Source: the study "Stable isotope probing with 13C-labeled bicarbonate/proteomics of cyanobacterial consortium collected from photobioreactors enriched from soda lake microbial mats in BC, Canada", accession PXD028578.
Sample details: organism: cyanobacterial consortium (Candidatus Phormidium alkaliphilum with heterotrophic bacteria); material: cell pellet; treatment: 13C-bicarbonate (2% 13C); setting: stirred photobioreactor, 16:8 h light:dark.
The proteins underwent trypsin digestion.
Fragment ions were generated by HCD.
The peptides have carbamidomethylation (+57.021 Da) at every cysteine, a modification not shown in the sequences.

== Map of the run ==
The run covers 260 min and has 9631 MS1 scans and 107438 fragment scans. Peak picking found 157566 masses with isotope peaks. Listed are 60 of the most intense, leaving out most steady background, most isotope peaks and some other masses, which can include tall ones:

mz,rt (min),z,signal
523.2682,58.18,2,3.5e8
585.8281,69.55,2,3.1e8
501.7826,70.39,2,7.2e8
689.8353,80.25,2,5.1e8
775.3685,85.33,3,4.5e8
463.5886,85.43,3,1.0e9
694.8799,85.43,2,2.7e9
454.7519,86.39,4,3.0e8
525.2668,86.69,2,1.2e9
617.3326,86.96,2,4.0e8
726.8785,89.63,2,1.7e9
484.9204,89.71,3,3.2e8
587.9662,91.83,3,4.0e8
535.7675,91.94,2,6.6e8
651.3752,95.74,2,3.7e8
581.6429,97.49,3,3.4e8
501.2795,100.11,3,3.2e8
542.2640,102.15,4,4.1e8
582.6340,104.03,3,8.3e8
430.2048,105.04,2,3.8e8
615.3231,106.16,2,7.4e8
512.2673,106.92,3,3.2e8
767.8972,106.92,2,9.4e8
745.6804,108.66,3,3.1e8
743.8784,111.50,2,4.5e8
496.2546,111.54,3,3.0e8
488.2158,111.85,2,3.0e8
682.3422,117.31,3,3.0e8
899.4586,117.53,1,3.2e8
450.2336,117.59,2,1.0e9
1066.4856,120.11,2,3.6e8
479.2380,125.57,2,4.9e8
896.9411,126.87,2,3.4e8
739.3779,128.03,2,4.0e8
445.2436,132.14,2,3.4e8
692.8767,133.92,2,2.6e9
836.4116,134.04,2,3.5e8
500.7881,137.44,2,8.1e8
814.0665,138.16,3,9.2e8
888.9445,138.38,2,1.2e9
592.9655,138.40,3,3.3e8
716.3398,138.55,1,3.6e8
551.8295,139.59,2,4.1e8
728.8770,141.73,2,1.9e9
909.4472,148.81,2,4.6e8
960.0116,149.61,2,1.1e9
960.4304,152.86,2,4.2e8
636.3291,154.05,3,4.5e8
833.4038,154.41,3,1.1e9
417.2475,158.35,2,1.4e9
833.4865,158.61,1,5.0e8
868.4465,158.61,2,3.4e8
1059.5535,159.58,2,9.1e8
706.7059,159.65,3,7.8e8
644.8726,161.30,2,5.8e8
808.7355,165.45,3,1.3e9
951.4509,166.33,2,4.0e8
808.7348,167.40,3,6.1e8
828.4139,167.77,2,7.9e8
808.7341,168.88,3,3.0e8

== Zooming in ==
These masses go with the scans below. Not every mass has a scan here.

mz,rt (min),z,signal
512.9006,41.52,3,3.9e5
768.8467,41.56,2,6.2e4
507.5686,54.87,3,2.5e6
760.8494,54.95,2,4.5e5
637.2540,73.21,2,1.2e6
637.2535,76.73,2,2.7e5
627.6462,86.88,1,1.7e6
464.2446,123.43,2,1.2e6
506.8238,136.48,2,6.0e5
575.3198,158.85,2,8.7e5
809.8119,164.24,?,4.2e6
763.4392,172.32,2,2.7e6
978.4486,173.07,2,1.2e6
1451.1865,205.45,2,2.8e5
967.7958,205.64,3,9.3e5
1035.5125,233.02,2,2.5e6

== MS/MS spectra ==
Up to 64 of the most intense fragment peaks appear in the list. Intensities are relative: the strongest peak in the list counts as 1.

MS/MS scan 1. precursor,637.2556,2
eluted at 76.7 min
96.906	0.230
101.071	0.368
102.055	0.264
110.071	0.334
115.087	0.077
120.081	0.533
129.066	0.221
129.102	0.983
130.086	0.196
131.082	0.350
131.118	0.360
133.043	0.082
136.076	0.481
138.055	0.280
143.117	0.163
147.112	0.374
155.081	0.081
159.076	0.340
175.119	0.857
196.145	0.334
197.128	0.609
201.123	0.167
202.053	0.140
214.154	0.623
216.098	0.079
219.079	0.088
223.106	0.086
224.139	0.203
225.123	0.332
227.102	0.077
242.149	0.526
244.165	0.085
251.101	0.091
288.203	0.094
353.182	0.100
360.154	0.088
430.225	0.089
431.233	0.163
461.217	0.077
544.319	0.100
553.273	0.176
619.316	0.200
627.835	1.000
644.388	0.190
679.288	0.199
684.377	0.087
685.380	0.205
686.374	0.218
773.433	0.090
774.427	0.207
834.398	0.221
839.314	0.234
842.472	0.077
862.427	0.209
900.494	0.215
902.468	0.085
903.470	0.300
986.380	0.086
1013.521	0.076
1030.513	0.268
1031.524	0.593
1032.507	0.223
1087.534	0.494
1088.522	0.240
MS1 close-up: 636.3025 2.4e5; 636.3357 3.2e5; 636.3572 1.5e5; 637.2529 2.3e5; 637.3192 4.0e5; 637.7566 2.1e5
Proposed peptides:
  SAEFCSMCGPK | 90%
Peak labels: [(102.055, "imm(E)"), (120.081, "imm(F)"), (129.102, "y1-H2O"), (130.086, "y1-NH3"), (131.082, "a2"), (133.043, "imm(C(cam))"), (147.112, "y1"), (159.076, "b2"), (244.165, "y2"), (461.217, "y4"), (679.288, "y6"), (839.314, "y7"), (986.380, "y8")]

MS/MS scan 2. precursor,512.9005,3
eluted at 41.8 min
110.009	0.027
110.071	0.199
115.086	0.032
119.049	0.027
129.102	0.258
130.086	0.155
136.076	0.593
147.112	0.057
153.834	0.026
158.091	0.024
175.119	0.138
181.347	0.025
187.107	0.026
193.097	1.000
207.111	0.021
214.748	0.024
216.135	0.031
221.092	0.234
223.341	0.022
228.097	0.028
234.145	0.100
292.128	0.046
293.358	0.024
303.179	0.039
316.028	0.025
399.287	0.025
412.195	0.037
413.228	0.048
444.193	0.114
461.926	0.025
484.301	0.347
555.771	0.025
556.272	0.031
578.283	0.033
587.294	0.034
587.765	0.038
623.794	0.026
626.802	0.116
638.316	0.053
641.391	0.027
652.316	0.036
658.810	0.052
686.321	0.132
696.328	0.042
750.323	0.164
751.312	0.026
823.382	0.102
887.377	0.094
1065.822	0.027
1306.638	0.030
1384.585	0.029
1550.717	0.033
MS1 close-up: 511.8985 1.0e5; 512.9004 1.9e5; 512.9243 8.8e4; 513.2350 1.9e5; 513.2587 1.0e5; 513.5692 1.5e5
Proposed peptides:
  GYAASSLHGDM[Oxidation]QQR | 99%
Peak labels: [(110.071, "imm(H)"), (136.076, "imm(Y)"), (158.091, "y1-NH3"), (175.119, "y1"), (193.097, "a2"), (221.092, "b2"), (292.128, "b3"), (303.179, "y2"), (412.195, "y7-CH4SO^2"), (413.228, "y3-H2O"), (444.193, "y7^2"), (555.771, "y10-CH4SO^2"), (556.272, "y10-CH4SO^2 iso1"), (578.283, "y4"), (587.765, "y10^2"), (626.802, "y12-CH4SO^2"), (658.810, "y12^2"), (686.321, "y6-CH4SO"), (750.323, "y6"), (823.382, "y7-CH4SO"), (887.377, "y7")]

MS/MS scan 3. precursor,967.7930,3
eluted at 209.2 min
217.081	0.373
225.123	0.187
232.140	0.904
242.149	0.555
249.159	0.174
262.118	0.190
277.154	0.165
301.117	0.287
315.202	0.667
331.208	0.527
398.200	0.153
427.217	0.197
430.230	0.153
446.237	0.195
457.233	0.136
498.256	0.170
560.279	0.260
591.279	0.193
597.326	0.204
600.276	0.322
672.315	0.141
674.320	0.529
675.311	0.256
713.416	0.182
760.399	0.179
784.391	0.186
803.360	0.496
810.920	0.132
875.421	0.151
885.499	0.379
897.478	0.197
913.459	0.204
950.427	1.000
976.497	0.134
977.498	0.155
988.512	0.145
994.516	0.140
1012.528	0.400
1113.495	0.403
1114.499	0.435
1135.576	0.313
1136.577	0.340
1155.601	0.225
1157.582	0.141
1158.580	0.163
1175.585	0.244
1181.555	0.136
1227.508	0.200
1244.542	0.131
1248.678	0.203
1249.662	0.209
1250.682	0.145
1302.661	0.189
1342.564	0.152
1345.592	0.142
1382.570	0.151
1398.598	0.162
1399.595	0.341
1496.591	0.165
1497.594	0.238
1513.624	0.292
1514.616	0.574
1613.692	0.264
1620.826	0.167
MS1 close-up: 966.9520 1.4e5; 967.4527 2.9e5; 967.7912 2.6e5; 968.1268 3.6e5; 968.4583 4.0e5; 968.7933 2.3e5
Proposed peptides:
  LQSSPLTDAVYLVDGNN[Deamidated]YFENNDVGR | 60%
  LQSSPLTDAVYLVDGN[Deamidated]NYFENNDVGR | 35%
Peak labels for the first candidate: [(217.081, "internal TD"), (225.123, "b2-NH3"), (232.140, "y2"), (242.149, "b2"), (249.159, "internal YL-CO"), (277.154, "internal YL"), (331.208, "y3"), (398.200, "b4-H2O"), (427.217, "internal PLTD"), (446.237, "y4"), (498.256, "internal PLTDA"), (560.279, "y5"), (597.326, "internal PLTDAV"), (674.320, "y6"), (803.360, "y7"), (913.459, "b9"), (950.427, "y8"), (994.516, "b10-H2O"), (1012.528, "b10"), (1113.495, "y9"), (1114.499, "y9 iso1"), (1157.582, "b11-H2O"), (1158.580, "b11-NH3"), (1175.585, "b11"), (1342.564, "y11"), (1382.570, "y12-NH3"), (1399.595, "y12"), (1496.591, "y13-H2O"), (1497.594, "y13-NH3"), (1514.616, "y13"), (1613.692, "y14")]

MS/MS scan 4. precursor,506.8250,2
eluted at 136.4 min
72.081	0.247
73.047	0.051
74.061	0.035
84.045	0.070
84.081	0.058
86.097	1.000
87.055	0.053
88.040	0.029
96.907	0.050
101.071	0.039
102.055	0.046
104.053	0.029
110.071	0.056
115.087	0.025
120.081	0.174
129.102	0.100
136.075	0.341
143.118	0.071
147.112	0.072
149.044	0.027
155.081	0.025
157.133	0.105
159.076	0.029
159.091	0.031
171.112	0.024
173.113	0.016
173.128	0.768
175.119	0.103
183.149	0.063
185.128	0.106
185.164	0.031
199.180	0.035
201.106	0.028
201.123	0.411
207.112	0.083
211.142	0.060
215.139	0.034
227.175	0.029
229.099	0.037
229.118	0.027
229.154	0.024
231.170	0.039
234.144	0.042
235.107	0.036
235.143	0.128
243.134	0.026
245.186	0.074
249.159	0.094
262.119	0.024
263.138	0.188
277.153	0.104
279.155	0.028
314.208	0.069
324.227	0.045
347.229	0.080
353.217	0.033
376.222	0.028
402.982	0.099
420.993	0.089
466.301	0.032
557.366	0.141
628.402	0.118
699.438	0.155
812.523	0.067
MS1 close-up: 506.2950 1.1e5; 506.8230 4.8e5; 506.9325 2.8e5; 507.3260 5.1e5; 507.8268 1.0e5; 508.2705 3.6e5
Proposed peptides:
  SLLAAPILSK | 95%
Peak labels: [(84.081, "imm(K-NH3)"), (86.097, "imm(L/I)"), (129.102, "y1-H2O"), (147.112, "y1"), (157.133, "internal LA-CO"), (173.128, "a2"), (183.149, "internal PI-CO"), (185.128, "internal LA"), (199.180, "internal LL-CO"), (201.123, "b2"), (211.142, "internal PI"), (227.175, "internal LL"), (234.144, "y2"), (314.208, "b3"), (324.227, "internal PIL"), (347.229, "y3"), (353.217, "internal LAAP"), (557.366, "y5"), (628.402, "y6"), (699.438, "y7"), (812.523, "y8")]

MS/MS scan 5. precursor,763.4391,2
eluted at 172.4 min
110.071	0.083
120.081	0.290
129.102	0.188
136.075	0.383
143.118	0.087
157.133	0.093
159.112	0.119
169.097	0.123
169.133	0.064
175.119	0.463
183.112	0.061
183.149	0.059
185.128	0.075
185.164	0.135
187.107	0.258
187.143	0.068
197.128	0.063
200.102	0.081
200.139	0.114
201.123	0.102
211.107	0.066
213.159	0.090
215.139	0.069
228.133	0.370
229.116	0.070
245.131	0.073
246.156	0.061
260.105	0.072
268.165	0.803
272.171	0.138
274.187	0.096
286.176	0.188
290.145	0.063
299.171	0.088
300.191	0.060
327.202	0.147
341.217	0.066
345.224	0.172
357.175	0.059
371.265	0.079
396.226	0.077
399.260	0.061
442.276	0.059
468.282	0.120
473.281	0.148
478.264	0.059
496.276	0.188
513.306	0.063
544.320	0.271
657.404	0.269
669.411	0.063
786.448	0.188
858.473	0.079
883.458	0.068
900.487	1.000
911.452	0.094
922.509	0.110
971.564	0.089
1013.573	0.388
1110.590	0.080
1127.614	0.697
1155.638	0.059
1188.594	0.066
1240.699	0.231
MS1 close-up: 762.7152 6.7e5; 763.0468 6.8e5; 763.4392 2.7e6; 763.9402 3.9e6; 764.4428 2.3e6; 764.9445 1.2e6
Proposed peptides:
  VSVLNINELAQAVR | 99%
Peak labels: [(157.133, "internal LA-CO"), (159.112, "a2"), (169.097, "b2-H2O"), (175.119, "y1"), (185.128, "internal LA"), (185.164, "internal VL-CO"), (187.107, "b2"), (200.102, "internal AQ"), (200.139, "internal LN-CO"), (213.159, "internal VL"), (228.133, "internal LN"), (268.165, "b3-H2O"), (274.187, "y2"), (286.176, "b3"), (299.171, "internal QAV"), (300.191, "internal SVL"), (327.202, "internal VLN"), (341.217, "internal LNI"), (345.224, "y3"), (357.175, "internal INE"), (371.265, "a4"), (399.260, "b4"), (473.281, "y4"), (496.276, "b5-NH3"), (513.306, "b5"), (544.320, "y5"), (657.404, "y6"), (786.448, "y7"), (883.458, "y8-NH3"), (900.487, "y8"), (1013.573, "y9"), (1110.590, "y10-NH3"), (1127.614, "y10"), (1240.699, "y11")]

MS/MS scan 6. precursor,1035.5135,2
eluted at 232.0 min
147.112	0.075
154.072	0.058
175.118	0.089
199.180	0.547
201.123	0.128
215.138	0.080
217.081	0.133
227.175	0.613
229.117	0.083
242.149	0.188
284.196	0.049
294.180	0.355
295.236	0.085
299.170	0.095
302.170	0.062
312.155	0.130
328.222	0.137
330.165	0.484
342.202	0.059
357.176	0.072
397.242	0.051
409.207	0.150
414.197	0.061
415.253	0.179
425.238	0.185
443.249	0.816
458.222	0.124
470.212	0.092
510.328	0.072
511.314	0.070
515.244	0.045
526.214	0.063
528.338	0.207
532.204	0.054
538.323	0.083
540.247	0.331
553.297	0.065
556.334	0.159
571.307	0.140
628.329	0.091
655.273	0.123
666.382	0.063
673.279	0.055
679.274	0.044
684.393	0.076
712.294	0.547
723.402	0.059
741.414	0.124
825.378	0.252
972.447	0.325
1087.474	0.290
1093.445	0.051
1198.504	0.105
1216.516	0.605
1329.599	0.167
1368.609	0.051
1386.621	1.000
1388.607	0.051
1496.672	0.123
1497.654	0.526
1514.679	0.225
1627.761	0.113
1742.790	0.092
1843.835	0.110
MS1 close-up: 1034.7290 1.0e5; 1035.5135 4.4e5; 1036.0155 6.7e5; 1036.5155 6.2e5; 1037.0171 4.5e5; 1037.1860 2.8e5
Proposed peptides:
  ILTDIQGIEDFLGDMDFK | 99%
Peak labels: [(147.112, "y1"), (199.180, "a2"), (201.123, "internal DI-CO"), (215.138, "internal LT"), (217.081, "internal TD"), (227.175, "b2"), (229.117, "internal DI"), (242.149, "internal IQ"), (294.180, "y2"), (299.170, "internal IQG"), (312.155, "internal LTD-H2O"), (328.222, "b3"), (330.165, "internal LTD"), (357.176, "internal DIQ"), (409.207, "y3"), (414.197, "internal DIQG"), (415.253, "a4"), (425.238, "b4-H2O"), (443.249, "b4"), (458.222, "internal TDIQ"), (528.338, "a5"), (538.323, "b5-H2O"), (540.247, "y4"), (556.334, "b5"), (655.273, "y5"), (666.382, "b6-H2O"), (684.393, "b6"), (712.294, "y6"), (723.402, "b7-H2O"), (741.414, "b7"), (825.378, "y7"), (972.447, "y8"), (1087.474, "y9"), (1198.504, "y10-H2O"), (1216.516, "y10"), (1329.599, "y11"), (1368.609, "y12-H2O"), (1386.621, "y12"), (1496.672, "y13-H2O"), (1497.654, "y13-NH3"), (1514.679, "y13"), (1627.761, "y14"), (1742.790, "y15"), (1843.835, "y16")]

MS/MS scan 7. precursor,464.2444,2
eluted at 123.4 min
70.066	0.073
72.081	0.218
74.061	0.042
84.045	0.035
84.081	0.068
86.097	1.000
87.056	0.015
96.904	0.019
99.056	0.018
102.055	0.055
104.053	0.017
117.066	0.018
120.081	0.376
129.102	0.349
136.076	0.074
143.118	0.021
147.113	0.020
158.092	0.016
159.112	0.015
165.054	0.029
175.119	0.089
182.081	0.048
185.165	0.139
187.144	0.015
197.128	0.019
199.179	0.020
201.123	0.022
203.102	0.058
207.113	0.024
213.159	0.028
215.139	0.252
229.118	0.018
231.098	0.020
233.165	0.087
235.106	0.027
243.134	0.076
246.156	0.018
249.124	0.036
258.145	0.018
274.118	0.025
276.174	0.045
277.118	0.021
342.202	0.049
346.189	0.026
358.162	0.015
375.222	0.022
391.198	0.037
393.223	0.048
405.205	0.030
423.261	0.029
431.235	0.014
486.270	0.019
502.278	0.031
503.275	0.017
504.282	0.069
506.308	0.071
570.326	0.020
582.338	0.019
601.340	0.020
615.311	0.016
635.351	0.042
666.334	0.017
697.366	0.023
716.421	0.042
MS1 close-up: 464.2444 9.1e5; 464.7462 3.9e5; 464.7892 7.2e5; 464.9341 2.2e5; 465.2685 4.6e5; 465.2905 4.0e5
Proposed peptides: unidentified

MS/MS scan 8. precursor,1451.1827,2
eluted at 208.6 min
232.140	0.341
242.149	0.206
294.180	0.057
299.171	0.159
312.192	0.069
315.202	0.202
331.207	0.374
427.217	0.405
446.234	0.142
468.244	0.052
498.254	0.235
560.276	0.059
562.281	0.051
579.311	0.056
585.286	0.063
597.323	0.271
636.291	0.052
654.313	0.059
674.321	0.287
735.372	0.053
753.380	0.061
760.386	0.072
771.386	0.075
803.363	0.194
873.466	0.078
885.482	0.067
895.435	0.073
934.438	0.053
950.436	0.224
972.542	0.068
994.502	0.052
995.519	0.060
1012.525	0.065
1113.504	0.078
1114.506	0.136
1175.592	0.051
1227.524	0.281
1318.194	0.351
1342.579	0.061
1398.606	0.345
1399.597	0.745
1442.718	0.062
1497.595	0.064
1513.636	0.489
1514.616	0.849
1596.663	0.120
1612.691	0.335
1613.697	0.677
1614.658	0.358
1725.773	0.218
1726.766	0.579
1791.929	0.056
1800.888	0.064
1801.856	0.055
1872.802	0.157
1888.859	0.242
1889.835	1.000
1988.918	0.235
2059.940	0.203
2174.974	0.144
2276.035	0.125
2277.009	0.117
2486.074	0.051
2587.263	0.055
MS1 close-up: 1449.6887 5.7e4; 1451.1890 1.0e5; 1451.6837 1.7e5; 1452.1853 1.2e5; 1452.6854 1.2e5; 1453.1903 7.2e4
Proposed peptides:
  LQSSPLTDAVYLVDGN[Deamidated]NYFENNDVGR | 90%
  LQSSPLTDAVYLVDGNN[Deamidated]YFENNDVGR | 5%
Peak labels for the first candidate: [(232.140, "y2"), (242.149, "b2"), (294.180, "internal PLT-H2O"), (312.192, "internal PLT"), (331.207, "y3"), (427.217, "internal PLTD"), (446.234, "y4"), (498.254, "internal PLTDA"), (560.276, "y5"), (597.323, "internal PLTDAV"), (674.321, "y6"), (803.363, "y7"), (895.435, "b9-H2O"), (950.436, "y8"), (994.502, "b10-H2O"), (995.519, "b10-NH3"), (1012.525, "b10"), (1113.504, "y9"), (1175.592, "b11"), (1227.524, "y10"), (1342.579, "y11"), (1399.597, "y12"), (1497.595, "y13-NH3"), (1514.616, "y13"), (1596.663, "y14-NH3"), (1613.697, "y14"), (1726.766, "y15"), (1872.802, "y16-NH3"), (1889.835, "y16"), (1988.918, "y17"), (2059.940, "y18"), (2174.974, "y19"), (2276.035, "y20")]

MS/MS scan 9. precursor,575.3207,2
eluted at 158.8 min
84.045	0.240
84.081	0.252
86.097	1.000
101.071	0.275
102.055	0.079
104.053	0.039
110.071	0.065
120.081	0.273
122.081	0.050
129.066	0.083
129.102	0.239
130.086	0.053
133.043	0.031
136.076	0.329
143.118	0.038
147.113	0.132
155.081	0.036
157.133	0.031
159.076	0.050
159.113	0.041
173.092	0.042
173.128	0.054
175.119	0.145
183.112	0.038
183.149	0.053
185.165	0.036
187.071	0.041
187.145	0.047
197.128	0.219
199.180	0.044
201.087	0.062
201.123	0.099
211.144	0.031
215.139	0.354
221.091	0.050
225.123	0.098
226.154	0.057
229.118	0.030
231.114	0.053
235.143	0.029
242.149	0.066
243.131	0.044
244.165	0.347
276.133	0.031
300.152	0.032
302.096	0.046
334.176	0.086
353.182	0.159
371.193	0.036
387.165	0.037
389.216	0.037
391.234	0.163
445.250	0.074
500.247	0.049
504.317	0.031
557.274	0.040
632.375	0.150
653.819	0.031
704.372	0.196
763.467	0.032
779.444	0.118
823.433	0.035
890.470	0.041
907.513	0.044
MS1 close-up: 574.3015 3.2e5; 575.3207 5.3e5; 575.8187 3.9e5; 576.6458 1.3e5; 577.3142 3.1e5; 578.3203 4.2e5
Proposed peptides:
  EIQFGAIFPK | 99%
Peak labels: [(84.045, "imm(E-H2O)"), (84.081, "imm(K-NH3)"), (86.097, "imm(L/I)"), (101.071, "imm(Q)"), (102.055, "a1"), (120.081, "imm(F)"), (129.066, "internal GA"), (129.102, "y1-H2O"), (130.086, "y1-NH3"), (147.113, "y1"), (215.139, "a2"), (225.123, "b2-H2O"), (226.154, "y2-H2O"), (242.149, "internal IQ"), (243.131, "b2"), (244.165, "y2"), (276.133, "internal QF"), (353.182, "b3-H2O"), (371.193, "b3"), (389.216, "internal IQF"), (391.234, "y3"), (500.247, "b4-H2O"), (504.317, "y4"), (557.274, "b5-H2O"), (632.375, "y6"), (779.444, "y7"), (890.470, "y8-NH3")]

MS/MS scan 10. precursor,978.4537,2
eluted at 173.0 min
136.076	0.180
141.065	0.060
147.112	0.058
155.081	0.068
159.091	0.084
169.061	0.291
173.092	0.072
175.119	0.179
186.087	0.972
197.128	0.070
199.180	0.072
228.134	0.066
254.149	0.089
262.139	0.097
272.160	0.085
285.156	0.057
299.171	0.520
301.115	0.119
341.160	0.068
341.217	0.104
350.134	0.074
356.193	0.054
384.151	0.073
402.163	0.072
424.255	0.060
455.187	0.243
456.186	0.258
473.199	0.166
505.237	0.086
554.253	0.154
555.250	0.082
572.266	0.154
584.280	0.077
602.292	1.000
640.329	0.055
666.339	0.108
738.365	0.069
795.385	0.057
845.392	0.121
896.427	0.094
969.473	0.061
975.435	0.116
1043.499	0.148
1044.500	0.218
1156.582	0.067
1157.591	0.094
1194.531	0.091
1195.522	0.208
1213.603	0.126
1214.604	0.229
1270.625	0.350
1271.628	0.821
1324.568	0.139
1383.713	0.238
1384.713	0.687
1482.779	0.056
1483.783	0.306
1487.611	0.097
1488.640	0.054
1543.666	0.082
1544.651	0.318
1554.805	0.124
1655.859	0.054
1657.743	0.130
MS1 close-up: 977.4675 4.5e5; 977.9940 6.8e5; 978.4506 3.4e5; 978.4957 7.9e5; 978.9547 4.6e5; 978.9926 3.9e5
Proposed peptides:
  GQILGYEGYEGWPGWDK isolated at M+1 | 99%
Peak labels: [(136.076, "imm(Y)"), (147.112, "y1"), (159.091, "imm(W)"), (169.061, "b2-NH3"), (186.087, "b2"), (262.139, "y2"), (299.171, "b3"), (341.160, "internal GWP"), (350.134, "internal GYE"), (456.186, "internal PGWD"), (505.237, "y4"), (584.280, "y5-H2O"), (602.292, "y5"), (845.392, "y7")]

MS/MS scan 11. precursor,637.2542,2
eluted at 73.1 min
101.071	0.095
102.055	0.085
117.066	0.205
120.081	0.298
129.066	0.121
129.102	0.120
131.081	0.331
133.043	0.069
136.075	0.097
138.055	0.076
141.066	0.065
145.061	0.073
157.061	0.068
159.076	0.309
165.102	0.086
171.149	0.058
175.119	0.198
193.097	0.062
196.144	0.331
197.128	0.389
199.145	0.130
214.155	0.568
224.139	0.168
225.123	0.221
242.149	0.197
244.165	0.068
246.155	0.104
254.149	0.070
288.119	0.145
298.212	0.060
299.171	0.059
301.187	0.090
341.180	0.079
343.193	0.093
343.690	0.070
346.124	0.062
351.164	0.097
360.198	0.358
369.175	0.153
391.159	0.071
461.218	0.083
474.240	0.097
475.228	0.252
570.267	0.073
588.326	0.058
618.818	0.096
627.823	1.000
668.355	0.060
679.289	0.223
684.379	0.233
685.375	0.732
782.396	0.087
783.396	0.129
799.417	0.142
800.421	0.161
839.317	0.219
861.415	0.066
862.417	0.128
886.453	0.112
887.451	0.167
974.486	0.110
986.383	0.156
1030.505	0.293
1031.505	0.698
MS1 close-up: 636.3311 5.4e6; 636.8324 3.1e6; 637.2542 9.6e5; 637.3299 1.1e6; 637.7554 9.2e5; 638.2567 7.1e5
Same precursor as scan 1, but 4 min earlier. The peaks in common include that scan's b2, y2, y4, y6, y7 and y8.
Proposed peptides:
  SAEFCSMCGPK | 99%
Peak labels: [(102.055, "imm(E)"), (120.081, "imm(F)"), (129.102, "y1-H2O"), (131.081, "a2"), (133.043, "imm(C(cam))"), (141.066, "b2-H2O"), (159.076, "b2"), (244.165, "y2"), (288.119, "b3"), (301.187, "y3"), (461.218, "y4"), (679.289, "y6"), (839.317, "y7"), (986.383, "y8")]
Looks chimeric with: QLGSSNPLNNAR, 2+, precursor 635.83. Ions: y1 175.119, b2 242.149, y2 246.155, b3 299.171, y3 360.198, y4 474.240, y6 684.379

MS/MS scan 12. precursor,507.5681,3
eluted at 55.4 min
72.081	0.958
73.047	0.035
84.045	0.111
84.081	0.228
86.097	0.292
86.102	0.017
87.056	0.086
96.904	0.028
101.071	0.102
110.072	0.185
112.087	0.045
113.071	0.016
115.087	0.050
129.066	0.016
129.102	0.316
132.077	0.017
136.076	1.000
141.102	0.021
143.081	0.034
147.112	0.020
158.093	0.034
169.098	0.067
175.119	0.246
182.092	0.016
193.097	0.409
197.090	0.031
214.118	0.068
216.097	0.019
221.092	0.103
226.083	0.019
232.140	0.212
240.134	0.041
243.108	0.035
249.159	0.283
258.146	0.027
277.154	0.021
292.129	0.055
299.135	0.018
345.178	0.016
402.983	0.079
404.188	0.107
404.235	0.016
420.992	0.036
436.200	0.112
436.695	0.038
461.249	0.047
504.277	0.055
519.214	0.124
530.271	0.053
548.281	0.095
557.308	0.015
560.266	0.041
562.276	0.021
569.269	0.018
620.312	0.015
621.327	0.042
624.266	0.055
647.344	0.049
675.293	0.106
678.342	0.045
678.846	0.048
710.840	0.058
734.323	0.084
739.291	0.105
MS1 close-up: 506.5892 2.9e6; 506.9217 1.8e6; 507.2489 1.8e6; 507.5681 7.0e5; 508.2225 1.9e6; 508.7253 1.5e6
Compared with scan 2, this peptide measures about 16.00 Da lighter. Recurring here: scan 2's b2, b3 and y1. Shifted by that mass, divided by the ion's charge: that scan's y4 to 562.276, y6 to 734.323, y7^2 to 436.200.
Proposed peptides:
  GYAASSLHGDMQQR | 90%
Peak labels: [(84.045, "imm(Q-NH3)"), (86.097, "imm(L/I)"), (101.071, "imm(Q)"), (110.072, "imm(H)"), (112.087, "imm(R-NH3)"), (136.076, "imm(Y)"), (158.093, "y1-NH3"), (175.119, "y1"), (193.097, "a2"), (221.092, "b2"), (292.129, "b3"), (436.200, "y7^2"), (519.214, "b6-H2O"), (562.276, "y4"), (734.323, "y6")]

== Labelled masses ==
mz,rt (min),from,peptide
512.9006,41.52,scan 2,GYAASSLHGDM[Oxidation]QQR
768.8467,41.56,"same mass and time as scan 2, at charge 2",GYAASSLHGDM[Oxidation]QQR
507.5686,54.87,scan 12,GYAASSLHGDMQQR
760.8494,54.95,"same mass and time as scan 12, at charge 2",GYAASSLHGDMQQR
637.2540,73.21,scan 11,SAEFCSMCGPK
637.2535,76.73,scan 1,SAEFCSMCGPK
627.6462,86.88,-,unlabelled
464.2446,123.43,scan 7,unlabelled
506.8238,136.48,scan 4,SLLAAPILSK
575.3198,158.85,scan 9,EIQFGAIFPK
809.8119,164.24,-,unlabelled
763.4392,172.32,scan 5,VSVLNINELAQAVR
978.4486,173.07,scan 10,GQILGYEGYEGWPGWDK isolated at M+1
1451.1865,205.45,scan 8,LQSSPLTDAVYLVDGN[Deamidated]NYFENNDVGR (site uncertain)
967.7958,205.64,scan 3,LQSSPLTDAVYLVDGNN[Deamidated]YFENNDVGR (site uncertain)
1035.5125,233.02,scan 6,ILTDIQGIEDFLGDMDFK